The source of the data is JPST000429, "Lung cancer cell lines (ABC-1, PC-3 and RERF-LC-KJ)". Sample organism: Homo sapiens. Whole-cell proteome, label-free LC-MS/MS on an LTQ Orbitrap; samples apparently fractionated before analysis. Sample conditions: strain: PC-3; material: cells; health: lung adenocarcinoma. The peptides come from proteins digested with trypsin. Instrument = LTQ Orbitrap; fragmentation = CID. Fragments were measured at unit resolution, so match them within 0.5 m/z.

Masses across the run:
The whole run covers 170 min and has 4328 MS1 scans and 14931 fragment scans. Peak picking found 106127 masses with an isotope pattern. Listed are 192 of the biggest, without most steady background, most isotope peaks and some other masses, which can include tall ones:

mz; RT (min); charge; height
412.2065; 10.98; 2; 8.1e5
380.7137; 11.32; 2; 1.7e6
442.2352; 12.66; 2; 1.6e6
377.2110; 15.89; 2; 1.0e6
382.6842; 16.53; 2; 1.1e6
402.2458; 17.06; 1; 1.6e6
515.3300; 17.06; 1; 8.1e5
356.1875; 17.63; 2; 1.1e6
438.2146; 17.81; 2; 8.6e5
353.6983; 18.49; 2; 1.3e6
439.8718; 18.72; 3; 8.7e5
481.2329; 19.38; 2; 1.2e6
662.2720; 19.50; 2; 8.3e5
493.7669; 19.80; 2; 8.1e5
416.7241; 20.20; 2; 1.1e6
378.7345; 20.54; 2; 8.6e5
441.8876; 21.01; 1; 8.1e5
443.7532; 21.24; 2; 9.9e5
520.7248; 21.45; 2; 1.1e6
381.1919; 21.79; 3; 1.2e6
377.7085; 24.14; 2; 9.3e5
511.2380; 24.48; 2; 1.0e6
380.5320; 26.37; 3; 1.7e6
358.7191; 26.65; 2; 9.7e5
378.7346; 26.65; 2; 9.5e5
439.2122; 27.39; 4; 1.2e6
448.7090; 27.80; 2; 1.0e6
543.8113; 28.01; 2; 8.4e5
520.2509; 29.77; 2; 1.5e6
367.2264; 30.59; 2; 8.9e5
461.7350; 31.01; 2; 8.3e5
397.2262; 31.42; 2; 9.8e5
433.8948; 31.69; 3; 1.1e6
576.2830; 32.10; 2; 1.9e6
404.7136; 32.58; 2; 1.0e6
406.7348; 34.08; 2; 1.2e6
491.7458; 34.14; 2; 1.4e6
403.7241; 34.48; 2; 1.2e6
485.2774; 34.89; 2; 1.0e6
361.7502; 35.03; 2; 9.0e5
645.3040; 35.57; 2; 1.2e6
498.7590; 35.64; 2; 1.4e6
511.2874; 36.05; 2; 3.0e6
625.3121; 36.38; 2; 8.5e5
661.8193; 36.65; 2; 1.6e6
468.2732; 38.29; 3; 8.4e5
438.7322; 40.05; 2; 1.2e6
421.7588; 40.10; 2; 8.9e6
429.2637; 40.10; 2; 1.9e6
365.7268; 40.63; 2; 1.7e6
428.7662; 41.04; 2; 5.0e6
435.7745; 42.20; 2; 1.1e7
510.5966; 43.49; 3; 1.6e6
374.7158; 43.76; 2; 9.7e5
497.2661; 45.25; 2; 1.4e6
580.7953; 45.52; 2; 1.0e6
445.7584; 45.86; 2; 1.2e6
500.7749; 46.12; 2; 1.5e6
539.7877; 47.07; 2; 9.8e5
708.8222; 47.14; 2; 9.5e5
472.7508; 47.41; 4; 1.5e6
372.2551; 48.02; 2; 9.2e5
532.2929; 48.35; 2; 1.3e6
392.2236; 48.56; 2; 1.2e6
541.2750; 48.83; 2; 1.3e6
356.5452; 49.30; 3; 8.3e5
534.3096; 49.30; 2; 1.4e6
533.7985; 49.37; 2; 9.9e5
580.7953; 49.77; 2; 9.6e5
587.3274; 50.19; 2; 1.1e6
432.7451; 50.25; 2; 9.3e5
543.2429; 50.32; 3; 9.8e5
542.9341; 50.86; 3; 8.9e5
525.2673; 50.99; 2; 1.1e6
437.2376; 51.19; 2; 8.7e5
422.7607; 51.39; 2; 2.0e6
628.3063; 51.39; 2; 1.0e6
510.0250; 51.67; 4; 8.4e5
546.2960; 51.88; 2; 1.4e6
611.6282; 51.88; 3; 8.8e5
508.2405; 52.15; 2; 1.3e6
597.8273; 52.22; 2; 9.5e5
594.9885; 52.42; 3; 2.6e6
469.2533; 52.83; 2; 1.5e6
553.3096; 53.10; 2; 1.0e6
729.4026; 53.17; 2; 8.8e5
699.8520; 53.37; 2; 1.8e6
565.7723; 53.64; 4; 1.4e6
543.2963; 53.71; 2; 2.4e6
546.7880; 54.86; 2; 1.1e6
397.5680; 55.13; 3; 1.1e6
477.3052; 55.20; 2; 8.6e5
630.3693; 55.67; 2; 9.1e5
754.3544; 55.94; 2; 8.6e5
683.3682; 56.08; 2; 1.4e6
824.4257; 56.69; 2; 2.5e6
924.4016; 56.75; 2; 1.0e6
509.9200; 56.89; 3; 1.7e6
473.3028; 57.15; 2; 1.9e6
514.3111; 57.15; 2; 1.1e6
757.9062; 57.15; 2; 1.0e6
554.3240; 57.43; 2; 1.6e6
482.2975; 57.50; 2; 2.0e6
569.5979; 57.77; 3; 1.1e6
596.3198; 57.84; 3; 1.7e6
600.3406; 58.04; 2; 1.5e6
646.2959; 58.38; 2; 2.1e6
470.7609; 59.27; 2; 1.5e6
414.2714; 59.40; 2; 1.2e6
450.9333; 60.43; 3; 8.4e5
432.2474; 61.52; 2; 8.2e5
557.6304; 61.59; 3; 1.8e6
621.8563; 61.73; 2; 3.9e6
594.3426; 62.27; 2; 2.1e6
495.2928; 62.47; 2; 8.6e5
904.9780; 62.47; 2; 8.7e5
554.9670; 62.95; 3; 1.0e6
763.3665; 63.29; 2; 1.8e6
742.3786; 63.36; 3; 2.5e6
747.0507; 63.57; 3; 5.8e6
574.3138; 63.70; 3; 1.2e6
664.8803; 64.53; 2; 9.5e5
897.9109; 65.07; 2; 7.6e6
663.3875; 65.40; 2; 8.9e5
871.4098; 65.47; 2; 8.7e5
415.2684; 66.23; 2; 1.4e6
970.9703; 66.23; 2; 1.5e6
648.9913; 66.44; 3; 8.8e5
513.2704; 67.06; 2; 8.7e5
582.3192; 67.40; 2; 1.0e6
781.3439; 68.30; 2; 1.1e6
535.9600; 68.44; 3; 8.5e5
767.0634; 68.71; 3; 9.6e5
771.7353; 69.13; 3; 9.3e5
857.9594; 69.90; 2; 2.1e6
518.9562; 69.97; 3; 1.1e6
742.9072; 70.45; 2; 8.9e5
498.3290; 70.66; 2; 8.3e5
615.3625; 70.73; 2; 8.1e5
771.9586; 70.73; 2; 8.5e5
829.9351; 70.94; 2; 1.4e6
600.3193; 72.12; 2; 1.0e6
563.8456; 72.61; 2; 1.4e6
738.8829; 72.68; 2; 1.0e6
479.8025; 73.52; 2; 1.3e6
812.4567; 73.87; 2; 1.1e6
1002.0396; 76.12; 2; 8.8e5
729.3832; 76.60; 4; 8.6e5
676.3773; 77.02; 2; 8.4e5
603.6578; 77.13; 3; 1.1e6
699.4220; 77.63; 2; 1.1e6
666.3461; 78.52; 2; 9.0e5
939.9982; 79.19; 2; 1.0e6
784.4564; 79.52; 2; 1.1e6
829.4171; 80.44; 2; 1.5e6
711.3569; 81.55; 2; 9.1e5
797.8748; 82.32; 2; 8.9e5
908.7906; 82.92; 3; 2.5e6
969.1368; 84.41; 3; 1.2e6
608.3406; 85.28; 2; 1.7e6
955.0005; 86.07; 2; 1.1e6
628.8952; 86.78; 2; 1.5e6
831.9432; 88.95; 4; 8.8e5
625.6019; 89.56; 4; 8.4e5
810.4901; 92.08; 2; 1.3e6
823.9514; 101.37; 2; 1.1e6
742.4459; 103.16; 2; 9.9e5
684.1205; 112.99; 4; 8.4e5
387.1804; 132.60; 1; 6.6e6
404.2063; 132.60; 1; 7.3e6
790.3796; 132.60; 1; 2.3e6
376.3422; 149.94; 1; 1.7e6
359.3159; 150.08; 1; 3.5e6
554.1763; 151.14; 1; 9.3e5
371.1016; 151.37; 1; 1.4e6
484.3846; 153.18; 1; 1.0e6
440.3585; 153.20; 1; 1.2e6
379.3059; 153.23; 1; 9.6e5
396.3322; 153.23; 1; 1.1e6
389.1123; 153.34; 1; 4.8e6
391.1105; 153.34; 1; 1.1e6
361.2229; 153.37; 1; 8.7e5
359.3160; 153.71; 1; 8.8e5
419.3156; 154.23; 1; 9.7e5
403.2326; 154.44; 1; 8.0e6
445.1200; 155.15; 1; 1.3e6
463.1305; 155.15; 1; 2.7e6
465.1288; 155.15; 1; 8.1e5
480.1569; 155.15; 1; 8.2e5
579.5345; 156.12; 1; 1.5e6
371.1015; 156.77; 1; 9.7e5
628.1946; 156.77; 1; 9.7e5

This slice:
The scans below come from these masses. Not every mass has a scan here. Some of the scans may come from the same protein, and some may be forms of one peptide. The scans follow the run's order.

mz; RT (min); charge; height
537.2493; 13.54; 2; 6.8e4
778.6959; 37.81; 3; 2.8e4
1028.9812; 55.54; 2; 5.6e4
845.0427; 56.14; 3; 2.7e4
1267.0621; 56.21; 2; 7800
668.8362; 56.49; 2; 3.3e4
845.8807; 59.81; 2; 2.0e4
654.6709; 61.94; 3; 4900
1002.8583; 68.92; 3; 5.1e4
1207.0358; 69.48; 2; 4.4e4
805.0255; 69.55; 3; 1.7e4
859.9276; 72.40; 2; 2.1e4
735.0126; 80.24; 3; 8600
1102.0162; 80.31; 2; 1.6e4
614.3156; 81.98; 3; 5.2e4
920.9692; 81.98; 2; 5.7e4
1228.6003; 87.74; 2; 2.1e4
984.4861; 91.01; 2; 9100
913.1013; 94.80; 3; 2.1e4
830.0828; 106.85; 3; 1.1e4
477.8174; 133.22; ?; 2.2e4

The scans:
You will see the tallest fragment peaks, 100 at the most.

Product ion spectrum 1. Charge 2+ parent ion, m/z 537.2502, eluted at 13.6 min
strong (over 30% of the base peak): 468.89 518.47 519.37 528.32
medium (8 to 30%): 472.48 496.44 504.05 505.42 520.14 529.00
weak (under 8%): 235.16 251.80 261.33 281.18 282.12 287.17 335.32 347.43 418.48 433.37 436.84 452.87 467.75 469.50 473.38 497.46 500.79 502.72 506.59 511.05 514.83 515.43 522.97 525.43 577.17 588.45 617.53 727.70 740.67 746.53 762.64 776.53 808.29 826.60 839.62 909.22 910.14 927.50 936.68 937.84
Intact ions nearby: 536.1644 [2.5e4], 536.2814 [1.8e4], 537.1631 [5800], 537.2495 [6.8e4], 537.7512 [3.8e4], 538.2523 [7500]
Likeliest peptide: HPM(ox)DTEVTK - 99%
Protein: AP-2 complex subunit alpha-2 (AP2A2, O94973)
Fragment annotation: 528.32 prec-H2O²⁺, 468.89 y8²⁺, 235.16 b2, 839.62 y7, 936.68 y8, 347.43 y3, 927.50 b8, 826.60 b7, 937.84 y8 iso1

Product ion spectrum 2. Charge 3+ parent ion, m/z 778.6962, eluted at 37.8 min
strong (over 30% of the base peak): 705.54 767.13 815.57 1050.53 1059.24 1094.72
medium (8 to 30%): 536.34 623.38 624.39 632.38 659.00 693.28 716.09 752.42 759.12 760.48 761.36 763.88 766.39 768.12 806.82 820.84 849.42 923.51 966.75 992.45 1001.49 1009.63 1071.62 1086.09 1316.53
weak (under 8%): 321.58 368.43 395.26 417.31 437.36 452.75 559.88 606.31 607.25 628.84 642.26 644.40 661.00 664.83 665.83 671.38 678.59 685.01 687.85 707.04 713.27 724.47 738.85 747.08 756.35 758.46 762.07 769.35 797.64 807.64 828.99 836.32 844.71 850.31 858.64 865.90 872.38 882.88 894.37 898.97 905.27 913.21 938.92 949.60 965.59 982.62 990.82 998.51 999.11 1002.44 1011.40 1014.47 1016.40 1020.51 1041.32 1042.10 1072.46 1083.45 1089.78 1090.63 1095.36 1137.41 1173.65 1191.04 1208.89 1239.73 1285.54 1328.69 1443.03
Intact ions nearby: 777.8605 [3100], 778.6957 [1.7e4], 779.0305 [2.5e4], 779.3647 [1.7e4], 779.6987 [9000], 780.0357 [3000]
Likeliest peptide: SSEVQFGHAGAC[+71.0371]ANQASETAVAK - 90%
Protein: ATP-citrate synthase (ACLY, P53396)
Fragment annotation: 1059.24 b21²⁺, 1094.72 b22²⁺, 815.57 b16²⁺, 705.54 y7, 716.09 b14²⁺, 966.75 y19²⁺, 623.38 b12²⁺ or y12-H2O²⁺, 806.82 b16-H2O²⁺ or b16-NH3²⁺, 1071.62 b11, 923.51 b18²⁺, 1316.53 b13, 659.00 b13²⁺ or y13-H2O²⁺, 632.38 y12²⁺, 536.34 b11²⁺ or y11-H2O²⁺, 1009.63 b20²⁺, 828.99 y17²⁺, 1089.78 y11, 1072.46 b11 iso1, 758.46 y8-H2O, 1090.63 y11 iso1, 872.38 b8

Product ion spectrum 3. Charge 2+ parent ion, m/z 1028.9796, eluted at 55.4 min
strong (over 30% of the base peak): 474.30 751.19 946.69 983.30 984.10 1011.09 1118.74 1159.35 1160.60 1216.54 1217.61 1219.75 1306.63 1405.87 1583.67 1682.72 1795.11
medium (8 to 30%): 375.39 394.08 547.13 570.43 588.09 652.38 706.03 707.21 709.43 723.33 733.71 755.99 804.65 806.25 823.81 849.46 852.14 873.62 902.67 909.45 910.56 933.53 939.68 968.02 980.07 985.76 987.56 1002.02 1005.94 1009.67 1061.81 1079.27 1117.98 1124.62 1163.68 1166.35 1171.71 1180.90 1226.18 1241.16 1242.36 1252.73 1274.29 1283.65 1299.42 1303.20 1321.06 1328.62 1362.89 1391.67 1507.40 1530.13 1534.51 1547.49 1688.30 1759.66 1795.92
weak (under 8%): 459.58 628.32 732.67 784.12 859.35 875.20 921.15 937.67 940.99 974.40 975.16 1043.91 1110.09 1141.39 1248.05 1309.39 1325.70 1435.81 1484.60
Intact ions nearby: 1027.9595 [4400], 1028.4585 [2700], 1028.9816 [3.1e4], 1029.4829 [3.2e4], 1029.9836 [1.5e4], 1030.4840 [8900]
Likeliest peptide: M[+15.9949]FVEEVSTGQEC[+71.0371]GVVLDK - 90%
Protein: Alanine--tRNA ligase, cytoplasmic (AARS1, P49588)
Fragment annotation: 1306.63 y12, 1682.72 b15, 1583.67 b14, 1118.74 y10, 1219.75 y11, 474.30 y4, 751.19 b6, 1405.87 y13, 933.53 y8, 939.68 b8, 394.08 b3, 375.39 y3, 804.65 y7, 652.38 b5, 723.33 a6, 1124.62 b10, 1484.60 b13

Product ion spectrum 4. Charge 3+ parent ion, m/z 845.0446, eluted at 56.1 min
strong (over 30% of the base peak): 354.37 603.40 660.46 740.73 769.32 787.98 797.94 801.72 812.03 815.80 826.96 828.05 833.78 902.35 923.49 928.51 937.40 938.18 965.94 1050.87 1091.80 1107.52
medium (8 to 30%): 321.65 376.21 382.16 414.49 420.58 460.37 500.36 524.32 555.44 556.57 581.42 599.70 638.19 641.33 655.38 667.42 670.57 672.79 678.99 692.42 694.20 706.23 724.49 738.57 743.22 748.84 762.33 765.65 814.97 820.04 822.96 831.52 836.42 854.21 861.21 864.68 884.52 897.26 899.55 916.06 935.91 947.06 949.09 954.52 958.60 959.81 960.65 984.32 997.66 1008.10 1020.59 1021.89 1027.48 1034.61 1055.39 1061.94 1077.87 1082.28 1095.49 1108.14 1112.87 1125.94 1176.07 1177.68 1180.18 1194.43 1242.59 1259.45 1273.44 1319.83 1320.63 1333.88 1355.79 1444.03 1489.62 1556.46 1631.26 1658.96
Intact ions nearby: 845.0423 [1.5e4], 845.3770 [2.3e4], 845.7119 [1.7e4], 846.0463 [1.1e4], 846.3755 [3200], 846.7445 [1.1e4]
Likeliest peptide: LQEALDAEM[+15.9949]LEDEAGGGGAGPGGAC[+71.0371]K - 90%
Protein: Heterogeneous nuclear ribonucleoprotein U-like protein 2 (HNRNPUL2, Q1KMD3)
Fragment annotation: 660.46 y7, 937.40 b19²⁺, 603.40 y6, 902.35 y11, 787.98 b14²⁺, 928.51 b19-H2O²⁺, 965.94 b20²⁺, 555.44 b5, 1259.45 b11, 638.19 y15²⁺, 897.26 y19²⁺, 1082.28 y23²⁺, 1242.59 b11-NH3

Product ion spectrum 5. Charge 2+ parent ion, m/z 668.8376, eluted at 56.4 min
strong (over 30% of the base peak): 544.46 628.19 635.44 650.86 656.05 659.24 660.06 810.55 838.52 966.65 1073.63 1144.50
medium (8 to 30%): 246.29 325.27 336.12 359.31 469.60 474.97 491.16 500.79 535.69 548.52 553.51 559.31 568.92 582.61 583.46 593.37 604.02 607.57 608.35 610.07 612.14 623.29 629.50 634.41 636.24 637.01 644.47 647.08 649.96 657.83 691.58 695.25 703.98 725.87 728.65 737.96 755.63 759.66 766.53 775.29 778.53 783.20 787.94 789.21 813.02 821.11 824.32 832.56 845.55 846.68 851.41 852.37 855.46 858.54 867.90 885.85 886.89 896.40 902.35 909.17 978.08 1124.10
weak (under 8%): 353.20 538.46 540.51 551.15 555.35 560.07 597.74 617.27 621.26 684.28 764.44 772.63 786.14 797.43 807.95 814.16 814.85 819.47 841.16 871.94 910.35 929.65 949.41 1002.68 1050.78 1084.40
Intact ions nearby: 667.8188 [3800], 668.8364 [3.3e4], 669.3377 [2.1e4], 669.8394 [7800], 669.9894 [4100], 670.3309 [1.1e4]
Likeliest peptide: EAGLQM(ox)FGQLAR - 99%
Protein: Ubiquitin conjugation factor E4 A (UBE4A, Q14139)
Fragment annotation: 544.46 y5, 838.52 y7, 966.65 y8, 1073.63 b10-H2O, 359.31 y3, 568.92 y10²⁺, 691.58 y6, 246.29 y2, 832.56 b8-H2O, 540.51 y9²⁺, 353.20 b4-H2O

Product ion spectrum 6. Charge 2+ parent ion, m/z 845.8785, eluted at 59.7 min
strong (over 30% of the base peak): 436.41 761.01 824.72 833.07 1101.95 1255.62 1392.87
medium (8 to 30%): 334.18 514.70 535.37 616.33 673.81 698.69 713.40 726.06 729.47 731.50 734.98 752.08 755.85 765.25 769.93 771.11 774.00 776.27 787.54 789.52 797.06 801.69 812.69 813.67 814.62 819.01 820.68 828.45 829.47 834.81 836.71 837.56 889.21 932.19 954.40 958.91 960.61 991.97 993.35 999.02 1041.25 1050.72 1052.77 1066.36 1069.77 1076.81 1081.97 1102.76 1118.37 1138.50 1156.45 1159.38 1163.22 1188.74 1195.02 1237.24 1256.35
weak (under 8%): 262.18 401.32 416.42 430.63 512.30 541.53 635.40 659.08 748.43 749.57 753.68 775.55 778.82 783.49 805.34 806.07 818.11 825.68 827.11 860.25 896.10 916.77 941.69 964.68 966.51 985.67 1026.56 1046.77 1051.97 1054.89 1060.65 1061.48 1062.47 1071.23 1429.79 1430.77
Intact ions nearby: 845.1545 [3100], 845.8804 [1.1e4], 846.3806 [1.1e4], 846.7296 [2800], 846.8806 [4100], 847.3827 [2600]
Likeliest peptide: AVQGM[+15.9949]LDFDYVC[+71.0371]SR - 90%
Protein: ATP-citrate synthase (ACLY, P53396)
Fragment annotation: 761.01 y12²⁺, 436.41 y3, 1255.62 b11, 1392.87 y11, 535.37 y4, 960.61 y7, 1188.74 y9, 731.50 b7, 813.67 y6, 713.40 b7-H2O, 616.33 b6, 698.69 y5, 262.18 y2, 1429.79 b12

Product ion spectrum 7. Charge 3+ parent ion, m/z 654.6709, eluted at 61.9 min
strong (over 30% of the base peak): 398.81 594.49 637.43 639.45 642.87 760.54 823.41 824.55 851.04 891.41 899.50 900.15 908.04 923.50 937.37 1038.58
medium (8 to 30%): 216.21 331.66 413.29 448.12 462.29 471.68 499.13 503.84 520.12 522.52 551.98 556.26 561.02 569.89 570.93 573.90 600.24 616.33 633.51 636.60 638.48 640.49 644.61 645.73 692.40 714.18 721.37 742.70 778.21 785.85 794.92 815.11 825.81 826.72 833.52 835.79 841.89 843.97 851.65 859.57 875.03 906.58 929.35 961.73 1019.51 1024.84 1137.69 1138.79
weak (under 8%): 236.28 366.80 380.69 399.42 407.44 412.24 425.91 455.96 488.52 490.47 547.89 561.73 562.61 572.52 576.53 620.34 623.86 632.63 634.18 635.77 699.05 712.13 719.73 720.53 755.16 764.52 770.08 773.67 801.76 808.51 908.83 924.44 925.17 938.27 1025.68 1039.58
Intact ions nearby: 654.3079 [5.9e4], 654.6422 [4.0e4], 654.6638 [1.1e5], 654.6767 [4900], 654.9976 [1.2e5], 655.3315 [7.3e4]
Likeliest peptide: IFITMMSKSVRM(ox)M(ox)LNK - 80%
Protein: Putative inactive cytochrome P450 family member 4Z2 (CYP4Z2P, Q8N1L4), if the peptide is right
Fragment annotation: 899.50 b15-H2O²⁺, 923.50 y7, 569.89 y9²⁺ or b10²⁺, 794.92 y13²⁺ or b13²⁺, 561.02 b10-H2O²⁺ or y9-H2O²⁺, 851.65 y14²⁺ or b14²⁺, 721.37 b12²⁺, 462.29 y7²⁺, 906.58 y7-NH3, 925.17 y15²⁺, 924.44 y7 iso1

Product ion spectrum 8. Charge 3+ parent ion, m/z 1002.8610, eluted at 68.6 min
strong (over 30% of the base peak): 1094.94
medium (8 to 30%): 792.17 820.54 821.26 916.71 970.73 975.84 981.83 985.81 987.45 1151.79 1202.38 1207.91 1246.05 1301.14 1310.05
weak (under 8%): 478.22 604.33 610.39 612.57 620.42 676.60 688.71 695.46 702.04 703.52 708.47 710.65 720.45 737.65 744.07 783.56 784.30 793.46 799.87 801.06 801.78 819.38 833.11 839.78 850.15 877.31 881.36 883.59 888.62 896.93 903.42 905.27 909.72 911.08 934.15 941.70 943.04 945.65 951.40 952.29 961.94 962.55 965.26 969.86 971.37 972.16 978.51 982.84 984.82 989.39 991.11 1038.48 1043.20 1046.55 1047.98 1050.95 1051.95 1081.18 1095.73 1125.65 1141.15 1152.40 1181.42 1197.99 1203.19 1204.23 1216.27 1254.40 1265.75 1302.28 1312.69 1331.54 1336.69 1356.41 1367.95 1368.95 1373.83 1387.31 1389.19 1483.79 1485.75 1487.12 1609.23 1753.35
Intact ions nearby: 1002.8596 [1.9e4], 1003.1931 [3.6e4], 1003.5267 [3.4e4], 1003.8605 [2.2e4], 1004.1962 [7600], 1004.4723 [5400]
Likeliest peptide: unidentified

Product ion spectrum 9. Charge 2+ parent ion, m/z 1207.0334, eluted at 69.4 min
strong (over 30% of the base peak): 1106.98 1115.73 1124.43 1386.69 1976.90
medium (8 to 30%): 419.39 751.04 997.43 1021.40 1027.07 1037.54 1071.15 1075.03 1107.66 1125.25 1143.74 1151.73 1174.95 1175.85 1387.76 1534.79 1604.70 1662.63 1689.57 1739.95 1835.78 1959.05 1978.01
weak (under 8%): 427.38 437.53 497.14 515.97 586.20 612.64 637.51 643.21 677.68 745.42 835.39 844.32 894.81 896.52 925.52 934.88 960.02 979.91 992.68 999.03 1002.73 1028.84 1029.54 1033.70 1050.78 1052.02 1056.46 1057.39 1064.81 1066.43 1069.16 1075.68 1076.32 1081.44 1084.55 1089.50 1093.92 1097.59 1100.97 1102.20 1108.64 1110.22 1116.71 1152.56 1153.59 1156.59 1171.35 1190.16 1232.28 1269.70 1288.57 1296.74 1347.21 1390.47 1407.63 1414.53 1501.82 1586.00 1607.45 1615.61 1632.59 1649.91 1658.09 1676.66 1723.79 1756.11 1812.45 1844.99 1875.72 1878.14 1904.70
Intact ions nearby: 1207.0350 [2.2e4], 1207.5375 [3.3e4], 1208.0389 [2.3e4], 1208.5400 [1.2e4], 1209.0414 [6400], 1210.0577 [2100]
Likeliest peptide: YNYHLDSSGSYVFENTVATVM(ox) - 98%
Protein: Alanine--tRNA ligase, cytoplasmic (AARS1, P49588)
Fragment annotation: 1115.73 b20-H2O²⁺, 1976.90 b17, 1386.69 b12, 1124.43 b10, 1978.01 b17 iso1, 1662.63 b14, 1075.03 b19²⁺, 1125.25 b10 iso1, 1387.76 b12 iso1, 1037.54 b9, 1835.78 y17

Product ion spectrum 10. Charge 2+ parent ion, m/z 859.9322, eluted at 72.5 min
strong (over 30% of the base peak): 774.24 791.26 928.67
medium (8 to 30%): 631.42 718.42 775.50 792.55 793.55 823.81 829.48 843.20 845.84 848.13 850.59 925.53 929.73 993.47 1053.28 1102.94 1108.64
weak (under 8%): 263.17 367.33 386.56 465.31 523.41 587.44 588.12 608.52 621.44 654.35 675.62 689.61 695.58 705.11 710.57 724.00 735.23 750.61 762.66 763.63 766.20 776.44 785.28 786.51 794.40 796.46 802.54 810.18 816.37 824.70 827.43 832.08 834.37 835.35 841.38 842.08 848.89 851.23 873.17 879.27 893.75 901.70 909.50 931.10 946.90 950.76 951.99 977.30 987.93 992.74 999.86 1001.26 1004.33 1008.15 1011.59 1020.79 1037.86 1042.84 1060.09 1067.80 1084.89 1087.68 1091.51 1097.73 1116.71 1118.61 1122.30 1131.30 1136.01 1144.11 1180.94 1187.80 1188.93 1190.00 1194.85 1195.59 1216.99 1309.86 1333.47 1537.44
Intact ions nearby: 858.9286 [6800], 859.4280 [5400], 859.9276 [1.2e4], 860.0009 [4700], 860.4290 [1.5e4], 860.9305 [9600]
Likeliest peptide: ANSEEFIPIFANNPR - 55%
Protein: Vacuolar protein sorting-associated protein 11 homolog (VPS11, Q9H270), if the peptide is right
Fragment annotation: 928.67 y8, 774.24 b7-NH3, 791.26 b7, 929.73 y8 iso1, 718.42 y6

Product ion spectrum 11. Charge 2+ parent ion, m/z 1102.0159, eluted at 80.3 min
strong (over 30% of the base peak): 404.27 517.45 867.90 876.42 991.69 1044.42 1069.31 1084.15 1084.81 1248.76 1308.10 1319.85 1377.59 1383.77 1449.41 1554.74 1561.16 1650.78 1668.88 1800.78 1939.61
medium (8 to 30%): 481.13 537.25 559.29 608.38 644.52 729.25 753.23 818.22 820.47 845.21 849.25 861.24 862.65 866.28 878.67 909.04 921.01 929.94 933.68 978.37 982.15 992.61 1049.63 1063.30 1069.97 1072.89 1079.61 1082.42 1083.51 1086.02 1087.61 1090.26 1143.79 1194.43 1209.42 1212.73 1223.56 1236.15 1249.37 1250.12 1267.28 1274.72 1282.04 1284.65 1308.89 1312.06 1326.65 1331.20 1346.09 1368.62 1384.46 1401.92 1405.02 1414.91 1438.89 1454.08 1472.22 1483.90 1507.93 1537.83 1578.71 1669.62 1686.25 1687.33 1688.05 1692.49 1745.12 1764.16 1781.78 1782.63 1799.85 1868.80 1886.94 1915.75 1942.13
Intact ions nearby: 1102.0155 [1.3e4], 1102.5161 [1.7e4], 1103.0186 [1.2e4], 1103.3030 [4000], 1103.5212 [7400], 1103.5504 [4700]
Likeliest peptide: EM(ox)YSVEEAEQLM(ox)TLISAAR - 99%
Protein: Protein O-GlcNAcase (OGA, O60502)
Fragment annotation: 1248.76 y11, 1319.85 y12, 1668.88 b14-H2O, 404.27 y4, 991.69 y9, 517.45 y5, 878.67 y8, 1212.73 b10, 992.61 y9 iso1, 1799.85 b15, 1886.94 b16, 608.38 b5-H2O

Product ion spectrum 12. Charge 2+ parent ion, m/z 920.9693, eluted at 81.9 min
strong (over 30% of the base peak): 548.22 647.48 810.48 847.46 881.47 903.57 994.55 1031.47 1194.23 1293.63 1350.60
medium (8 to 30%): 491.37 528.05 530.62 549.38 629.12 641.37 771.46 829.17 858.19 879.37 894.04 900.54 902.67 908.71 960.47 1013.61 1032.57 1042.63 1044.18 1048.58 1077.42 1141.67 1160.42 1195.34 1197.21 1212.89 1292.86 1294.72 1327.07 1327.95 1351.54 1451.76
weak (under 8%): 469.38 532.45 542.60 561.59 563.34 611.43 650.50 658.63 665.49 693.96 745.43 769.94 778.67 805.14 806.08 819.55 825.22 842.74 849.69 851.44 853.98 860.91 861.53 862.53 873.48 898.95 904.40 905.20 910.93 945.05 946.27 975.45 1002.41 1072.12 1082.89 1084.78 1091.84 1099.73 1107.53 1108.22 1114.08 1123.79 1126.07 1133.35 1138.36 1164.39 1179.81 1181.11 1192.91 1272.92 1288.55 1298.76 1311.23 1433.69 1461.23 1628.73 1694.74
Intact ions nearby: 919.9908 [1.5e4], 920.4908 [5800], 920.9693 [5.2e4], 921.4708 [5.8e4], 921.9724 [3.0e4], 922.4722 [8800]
Likeliest peptide: VLSDVDAFIAYVGTDQK - 99%
Protein: Exportin-5 (XPO5, Q9HAV4)
Fragment annotation: 1293.63 b12, 810.48 y7, 881.47 y8, 548.22 y5, 1031.47 b10, 647.48 y6, 994.55 y9, 847.46 b8, 1350.60 b13, 491.37 y4, 1141.67 y10, 960.47 b9, 1032.57 b10 iso1, 1351.54 b13 iso1, 1212.89 y11, 1294.72 b12 iso1, 1013.61 b10-H2O, 1451.76 b14, 771.46 y14²⁺, 629.12 b6, 549.38 y5 iso1, 1433.69 b14-H2O, 1694.74 b16, 611.43 b6-H2O, 1628.73 y15

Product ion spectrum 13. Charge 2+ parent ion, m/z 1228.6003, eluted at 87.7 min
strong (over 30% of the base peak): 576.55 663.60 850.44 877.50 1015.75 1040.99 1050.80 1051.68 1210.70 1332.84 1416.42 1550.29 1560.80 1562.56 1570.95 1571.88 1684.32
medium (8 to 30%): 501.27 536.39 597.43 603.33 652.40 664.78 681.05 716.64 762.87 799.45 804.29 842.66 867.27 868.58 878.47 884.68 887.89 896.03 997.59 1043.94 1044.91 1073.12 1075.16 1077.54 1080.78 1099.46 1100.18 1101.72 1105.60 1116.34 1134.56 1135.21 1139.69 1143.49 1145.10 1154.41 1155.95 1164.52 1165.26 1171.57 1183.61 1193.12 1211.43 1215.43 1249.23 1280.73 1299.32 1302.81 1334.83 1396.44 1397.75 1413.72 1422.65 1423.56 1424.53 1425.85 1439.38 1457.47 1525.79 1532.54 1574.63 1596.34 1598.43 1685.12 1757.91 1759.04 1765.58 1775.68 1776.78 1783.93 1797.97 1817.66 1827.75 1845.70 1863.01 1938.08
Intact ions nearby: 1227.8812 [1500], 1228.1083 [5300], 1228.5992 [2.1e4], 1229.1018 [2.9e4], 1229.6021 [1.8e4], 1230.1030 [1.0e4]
Likeliest peptide: VASTEN(deam)GIIFGNIVYDVSGAASDR - 75% or VASTENGIIFGN(deam)IVYDVSGAASDR - 20%
Positional isomers that this scan does not fully resolve.
Protein: Coatomer subunit beta (COPB1, P53618)
Fragment annotation for the first candidate: 877.50 y9, 663.60 y7, 1684.32 y16, 1570.95 y15, 576.55 y6, 1571.88 y15 iso1, 1015.75 b10-H2O, 1139.69 y11, 1100.18 y21²⁺, 842.66 y16²⁺, 1685.12 y16 iso1, 1863.01 b18-H2O, 1938.08 b19, 664.78 y7 iso1, 878.47 y9 iso1, 868.58 b9-H2O, 603.33 b6

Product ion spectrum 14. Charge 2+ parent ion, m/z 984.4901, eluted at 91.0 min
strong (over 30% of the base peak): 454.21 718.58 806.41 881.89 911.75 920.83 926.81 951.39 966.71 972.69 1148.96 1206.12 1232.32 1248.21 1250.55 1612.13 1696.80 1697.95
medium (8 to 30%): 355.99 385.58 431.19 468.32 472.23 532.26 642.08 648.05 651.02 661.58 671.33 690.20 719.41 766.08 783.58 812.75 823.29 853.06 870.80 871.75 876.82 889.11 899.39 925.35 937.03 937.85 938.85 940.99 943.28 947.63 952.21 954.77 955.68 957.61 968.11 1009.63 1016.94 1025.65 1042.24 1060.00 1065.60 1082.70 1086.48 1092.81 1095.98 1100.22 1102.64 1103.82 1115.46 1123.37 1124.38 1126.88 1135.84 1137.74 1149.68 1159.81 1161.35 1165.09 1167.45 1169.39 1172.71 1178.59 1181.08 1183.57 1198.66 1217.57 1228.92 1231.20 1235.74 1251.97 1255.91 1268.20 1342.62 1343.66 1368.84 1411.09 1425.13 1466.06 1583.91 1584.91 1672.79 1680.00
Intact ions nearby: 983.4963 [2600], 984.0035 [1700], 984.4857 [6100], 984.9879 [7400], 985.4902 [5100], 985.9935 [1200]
Likeliest peptide: GSLVFGDM(ox)EGQIWFLPR - 98%
Protein: Vacuolar protein sorting-associated protein 11 homolog (VPS11, Q9H270)
Fragment annotation: 1696.80 b15, 1250.55 b12, 718.58 y5, 1697.95 b15 iso1, 806.41 y13²⁺, 1612.13 y13, 532.26 y4, 1009.63 b10, 719.41 y5 iso1, 1137.74 b11, 823.29 b8, 1583.91 b14

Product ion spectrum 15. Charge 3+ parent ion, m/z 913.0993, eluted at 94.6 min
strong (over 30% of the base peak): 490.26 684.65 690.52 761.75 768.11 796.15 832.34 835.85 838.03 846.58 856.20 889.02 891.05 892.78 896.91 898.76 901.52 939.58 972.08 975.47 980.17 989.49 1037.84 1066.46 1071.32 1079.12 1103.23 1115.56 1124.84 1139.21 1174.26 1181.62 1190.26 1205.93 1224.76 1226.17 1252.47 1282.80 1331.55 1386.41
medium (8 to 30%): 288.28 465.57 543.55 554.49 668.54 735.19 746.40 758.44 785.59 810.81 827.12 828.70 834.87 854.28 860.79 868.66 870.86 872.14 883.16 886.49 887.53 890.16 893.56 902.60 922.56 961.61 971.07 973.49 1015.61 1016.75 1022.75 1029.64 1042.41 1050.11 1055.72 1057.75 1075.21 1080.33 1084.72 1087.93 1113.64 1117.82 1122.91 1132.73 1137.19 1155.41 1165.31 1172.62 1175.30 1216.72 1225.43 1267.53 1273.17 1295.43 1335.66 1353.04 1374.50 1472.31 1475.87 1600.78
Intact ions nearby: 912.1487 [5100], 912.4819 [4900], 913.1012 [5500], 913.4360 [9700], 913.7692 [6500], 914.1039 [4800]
Likeliest peptide: YNYHLDSSGSYVFENTVATVMALR - 99%
Protein: Alanine--tRNA ligase, cytoplasmic (AARS1, P49588)
Fragment annotation: 1124.84 b20²⁺, 690.52 y6, 832.34 b14²⁺, 889.02 b15²⁺, 761.75 y7, 939.58 b16²⁺, 490.26 y4, 1190.26 b21²⁺, 758.44 b13-H2O²⁺, 1057.75 y10-H2O, 860.79 y8, 1075.21 b19²⁺, 961.61 y9, 1273.17 b23-H2O²⁺, 288.28 y2, 1216.72 b22-H2O²⁺

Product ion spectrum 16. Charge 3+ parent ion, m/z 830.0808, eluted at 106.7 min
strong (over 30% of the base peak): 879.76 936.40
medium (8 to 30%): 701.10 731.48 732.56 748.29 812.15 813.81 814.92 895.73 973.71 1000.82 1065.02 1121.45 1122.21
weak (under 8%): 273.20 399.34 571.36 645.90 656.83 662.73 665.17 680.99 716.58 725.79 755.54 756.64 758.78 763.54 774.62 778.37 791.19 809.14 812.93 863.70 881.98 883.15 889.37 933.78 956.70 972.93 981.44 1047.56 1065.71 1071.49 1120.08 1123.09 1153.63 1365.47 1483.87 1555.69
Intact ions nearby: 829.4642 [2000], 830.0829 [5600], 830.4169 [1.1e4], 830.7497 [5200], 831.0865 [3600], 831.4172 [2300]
Likeliest peptide: VFLEELMAPVASIWLSQDM(ox)HR - 90%
Protein: Exportin-5 (XPO5, Q9HAV4)
Fragment annotation: 879.76 y15²⁺, 936.40 y16²⁺, 748.29 y19³⁺, 813.81 y14²⁺, 1000.82 y17²⁺, 1065.02 y18²⁺, 731.48 b6, 1121.45 y19²⁺, 701.10 b13²⁺, 778.37 y13²⁺, 1555.69 y13, 1071.49 y8-NH3

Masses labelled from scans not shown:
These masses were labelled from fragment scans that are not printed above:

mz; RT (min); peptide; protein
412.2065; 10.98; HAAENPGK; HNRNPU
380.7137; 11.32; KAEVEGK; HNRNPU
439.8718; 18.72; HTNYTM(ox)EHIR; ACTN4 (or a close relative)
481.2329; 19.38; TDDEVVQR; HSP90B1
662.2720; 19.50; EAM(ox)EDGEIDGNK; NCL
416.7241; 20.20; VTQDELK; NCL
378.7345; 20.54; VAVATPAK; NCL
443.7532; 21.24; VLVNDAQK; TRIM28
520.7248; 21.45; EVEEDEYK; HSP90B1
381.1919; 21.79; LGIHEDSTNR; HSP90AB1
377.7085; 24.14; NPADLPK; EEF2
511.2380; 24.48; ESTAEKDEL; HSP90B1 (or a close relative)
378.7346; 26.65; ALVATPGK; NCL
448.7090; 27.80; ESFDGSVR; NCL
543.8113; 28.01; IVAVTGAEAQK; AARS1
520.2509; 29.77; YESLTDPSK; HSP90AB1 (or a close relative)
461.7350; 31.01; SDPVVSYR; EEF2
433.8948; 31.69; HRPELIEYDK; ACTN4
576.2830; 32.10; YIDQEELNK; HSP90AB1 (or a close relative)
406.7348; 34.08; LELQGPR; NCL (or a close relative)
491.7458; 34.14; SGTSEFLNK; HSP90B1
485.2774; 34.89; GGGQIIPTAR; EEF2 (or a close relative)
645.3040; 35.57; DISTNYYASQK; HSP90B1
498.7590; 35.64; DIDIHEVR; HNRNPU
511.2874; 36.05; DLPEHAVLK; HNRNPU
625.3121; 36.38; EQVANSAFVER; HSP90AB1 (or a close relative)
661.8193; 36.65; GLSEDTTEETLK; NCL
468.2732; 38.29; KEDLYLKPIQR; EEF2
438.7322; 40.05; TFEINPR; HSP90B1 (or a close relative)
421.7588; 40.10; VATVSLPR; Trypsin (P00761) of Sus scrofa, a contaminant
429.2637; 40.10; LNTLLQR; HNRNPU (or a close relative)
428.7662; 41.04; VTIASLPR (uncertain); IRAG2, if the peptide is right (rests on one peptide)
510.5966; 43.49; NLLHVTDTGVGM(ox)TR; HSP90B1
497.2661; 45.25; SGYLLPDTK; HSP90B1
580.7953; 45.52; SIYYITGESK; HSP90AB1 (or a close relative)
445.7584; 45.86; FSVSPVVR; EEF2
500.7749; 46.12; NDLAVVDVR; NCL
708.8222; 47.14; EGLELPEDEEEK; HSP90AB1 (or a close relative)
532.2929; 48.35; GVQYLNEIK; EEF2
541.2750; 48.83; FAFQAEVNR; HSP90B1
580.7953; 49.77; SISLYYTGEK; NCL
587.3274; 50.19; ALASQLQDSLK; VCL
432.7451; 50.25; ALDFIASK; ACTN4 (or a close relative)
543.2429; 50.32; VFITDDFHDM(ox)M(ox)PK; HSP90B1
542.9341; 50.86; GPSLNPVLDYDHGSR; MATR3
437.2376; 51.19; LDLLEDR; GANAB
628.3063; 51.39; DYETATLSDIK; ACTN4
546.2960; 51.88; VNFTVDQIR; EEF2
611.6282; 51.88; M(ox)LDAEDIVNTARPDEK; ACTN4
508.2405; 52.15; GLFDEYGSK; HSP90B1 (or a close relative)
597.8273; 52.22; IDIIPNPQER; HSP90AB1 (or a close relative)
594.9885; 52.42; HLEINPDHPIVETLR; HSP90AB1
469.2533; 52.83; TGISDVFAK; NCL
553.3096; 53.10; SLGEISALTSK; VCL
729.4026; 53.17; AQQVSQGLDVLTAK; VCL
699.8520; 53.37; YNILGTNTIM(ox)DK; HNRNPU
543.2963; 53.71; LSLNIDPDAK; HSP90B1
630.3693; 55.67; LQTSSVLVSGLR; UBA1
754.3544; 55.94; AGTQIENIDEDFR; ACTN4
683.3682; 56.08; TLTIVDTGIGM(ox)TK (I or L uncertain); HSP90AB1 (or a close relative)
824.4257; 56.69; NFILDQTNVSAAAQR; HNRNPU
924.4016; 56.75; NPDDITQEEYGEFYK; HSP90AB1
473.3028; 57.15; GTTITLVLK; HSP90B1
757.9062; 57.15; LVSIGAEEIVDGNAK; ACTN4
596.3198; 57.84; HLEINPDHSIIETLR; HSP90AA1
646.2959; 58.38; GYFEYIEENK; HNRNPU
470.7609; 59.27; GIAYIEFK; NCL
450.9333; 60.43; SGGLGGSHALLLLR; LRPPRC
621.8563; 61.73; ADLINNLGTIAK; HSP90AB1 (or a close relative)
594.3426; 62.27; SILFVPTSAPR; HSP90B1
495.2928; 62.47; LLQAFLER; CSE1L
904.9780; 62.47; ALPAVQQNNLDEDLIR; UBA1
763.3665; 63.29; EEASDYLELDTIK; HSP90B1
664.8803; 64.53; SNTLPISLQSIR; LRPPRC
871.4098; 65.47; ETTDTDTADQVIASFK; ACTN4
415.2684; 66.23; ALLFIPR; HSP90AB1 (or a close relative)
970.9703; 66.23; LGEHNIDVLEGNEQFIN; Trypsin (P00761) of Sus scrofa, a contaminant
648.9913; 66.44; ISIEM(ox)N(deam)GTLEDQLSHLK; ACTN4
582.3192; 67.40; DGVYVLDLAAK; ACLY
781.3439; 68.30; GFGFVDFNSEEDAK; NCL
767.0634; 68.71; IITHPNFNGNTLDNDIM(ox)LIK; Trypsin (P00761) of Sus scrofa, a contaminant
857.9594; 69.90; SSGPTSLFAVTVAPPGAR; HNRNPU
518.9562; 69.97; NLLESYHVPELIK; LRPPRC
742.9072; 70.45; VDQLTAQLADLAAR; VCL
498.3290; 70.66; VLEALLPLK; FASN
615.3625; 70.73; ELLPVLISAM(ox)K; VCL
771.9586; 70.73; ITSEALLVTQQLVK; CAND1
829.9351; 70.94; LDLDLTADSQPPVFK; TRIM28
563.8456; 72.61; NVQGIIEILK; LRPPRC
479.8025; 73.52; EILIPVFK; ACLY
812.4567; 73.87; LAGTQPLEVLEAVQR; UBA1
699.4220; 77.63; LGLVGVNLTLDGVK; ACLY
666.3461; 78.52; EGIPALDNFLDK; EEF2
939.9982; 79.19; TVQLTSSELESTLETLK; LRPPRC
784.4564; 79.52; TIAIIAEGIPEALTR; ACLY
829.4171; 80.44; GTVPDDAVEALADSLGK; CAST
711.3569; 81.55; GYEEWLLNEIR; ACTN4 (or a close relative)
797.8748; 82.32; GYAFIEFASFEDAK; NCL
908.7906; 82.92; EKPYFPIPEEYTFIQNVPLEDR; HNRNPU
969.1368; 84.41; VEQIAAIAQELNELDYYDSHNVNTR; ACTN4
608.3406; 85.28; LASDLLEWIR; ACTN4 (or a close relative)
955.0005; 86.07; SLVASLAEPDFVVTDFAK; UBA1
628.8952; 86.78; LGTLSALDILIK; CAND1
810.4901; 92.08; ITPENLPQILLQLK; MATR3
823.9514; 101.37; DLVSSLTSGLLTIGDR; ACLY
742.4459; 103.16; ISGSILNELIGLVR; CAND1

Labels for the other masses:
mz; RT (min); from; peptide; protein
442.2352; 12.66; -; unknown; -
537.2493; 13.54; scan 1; HPM(ox)DTEVTK; AP2A2
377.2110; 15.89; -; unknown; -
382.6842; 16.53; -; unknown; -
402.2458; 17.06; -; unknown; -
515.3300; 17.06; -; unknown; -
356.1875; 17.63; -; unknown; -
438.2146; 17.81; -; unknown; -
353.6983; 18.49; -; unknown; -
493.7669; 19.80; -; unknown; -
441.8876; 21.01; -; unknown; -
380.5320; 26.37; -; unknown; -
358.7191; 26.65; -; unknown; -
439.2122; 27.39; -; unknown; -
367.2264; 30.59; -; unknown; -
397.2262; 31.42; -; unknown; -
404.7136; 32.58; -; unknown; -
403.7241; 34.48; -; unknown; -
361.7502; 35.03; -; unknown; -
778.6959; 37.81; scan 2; SSEVQFGHAGAC[+71.0371]ANQASETAVAK; ACLY
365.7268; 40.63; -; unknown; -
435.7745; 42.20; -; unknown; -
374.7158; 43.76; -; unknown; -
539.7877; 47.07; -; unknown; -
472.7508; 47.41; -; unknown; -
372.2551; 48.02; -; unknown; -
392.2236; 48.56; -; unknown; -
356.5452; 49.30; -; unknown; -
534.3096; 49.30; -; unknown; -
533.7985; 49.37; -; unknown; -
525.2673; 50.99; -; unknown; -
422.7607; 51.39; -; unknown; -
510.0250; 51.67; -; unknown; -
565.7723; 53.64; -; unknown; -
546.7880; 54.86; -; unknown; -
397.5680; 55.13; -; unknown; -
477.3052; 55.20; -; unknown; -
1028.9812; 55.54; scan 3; M[+15.9949]FVEEVSTGQEC[+71.0371]GVVLDK; AARS1
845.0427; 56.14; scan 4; LQEALDAEM[+15.9949]LEDEAGGGGAGPGGAC[+71.0371]K; HNRNPUL2
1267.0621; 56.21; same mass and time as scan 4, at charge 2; LQEALDAEM[+15.9949]LEDEAGGGGAGPGGAC[+71.0371]K; HNRNPUL2
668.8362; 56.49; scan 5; EAGLQM(ox)FGQLAR; UBE4A
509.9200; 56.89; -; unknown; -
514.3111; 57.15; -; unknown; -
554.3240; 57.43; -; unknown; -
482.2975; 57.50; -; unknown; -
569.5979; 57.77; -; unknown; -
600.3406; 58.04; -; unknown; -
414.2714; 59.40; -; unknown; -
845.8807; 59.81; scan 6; AVQGM[+15.9949]LDFDYVC[+71.0371]SR; ACLY
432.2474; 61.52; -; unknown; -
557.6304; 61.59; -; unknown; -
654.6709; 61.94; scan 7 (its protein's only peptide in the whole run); IFITMMSKSVRM(ox)M(ox)LNK (uncertain); CYP4Z2P, if the peptide is right (rests on one peptide)
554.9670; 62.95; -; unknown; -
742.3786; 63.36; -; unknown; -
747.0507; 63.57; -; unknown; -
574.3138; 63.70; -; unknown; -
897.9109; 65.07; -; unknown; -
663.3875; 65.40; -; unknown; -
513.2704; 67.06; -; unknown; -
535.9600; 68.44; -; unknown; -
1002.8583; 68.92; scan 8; unknown; -
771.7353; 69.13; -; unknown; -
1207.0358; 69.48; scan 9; YNYHLDSSGSYVFENTVATVM(ox); AARS1
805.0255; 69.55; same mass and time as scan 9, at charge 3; YNYHLDSSGSYVFENTVATVM(ox); AARS1
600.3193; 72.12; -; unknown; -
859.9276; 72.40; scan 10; ANSEEFIPIFANNPR (uncertain); VPS11, if the peptide is right
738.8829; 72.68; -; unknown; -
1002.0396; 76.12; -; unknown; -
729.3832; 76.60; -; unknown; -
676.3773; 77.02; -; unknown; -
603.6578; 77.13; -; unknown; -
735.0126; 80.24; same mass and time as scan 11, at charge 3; EM(ox)YSVEEAEQLM(ox)TLISAAR; OGA
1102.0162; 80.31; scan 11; EM(ox)YSVEEAEQLM(ox)TLISAAR; OGA
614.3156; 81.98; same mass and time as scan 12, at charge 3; VLSDVDAFIAYVGTDQK; XPO5
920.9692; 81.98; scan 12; VLSDVDAFIAYVGTDQK; XPO5
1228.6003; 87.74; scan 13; VASTEN(deam)GIIFGNIVYDVSGAASDR (site uncertain); COPB1
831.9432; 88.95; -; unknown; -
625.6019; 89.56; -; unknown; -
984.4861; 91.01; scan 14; GSLVFGDM(ox)EGQIWFLPR; VPS11
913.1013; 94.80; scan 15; YNYHLDSSGSYVFENTVATVMALR; AARS1
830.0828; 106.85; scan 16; VFLEELMAPVASIWLSQDM(ox)HR; XPO5
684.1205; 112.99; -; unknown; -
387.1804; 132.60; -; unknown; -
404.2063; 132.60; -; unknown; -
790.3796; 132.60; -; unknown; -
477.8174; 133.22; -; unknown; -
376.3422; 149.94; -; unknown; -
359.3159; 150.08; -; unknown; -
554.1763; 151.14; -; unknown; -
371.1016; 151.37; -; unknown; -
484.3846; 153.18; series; likely a PEG-type polymer or detergent, in a series with steps of C2H4O; -
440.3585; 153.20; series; likely a PEG-type polymer or detergent, in a series with steps of C2H4O; -
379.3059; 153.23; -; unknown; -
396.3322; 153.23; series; likely a PEG-type polymer or detergent, in a series with steps of C2H4O; -
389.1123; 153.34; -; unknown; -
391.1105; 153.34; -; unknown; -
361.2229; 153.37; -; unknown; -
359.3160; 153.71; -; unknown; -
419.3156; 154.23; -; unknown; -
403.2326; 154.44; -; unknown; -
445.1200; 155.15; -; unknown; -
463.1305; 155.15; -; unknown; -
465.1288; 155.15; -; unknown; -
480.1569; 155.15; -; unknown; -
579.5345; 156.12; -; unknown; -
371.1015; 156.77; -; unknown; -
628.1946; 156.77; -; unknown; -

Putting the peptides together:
- Scans 2 and 6: 2 peptides of ATP-citrate synthase (ACLY, P53396). These scans cover residues 508-521 and 753-775 of its 1101 residues.
- Scans 3, 9 and 15: 3 peptides of Alanine--tRNA ligase, cytoplasmic (AARS1, P49588). These scans cover residues 487-510 and 514-531 of its 968 residues.
- Scans 12 and 16: 2 peptides of Exportin-5 (XPO5, Q9HAV4). These scans cover residues 667-704 of its 1204 residues.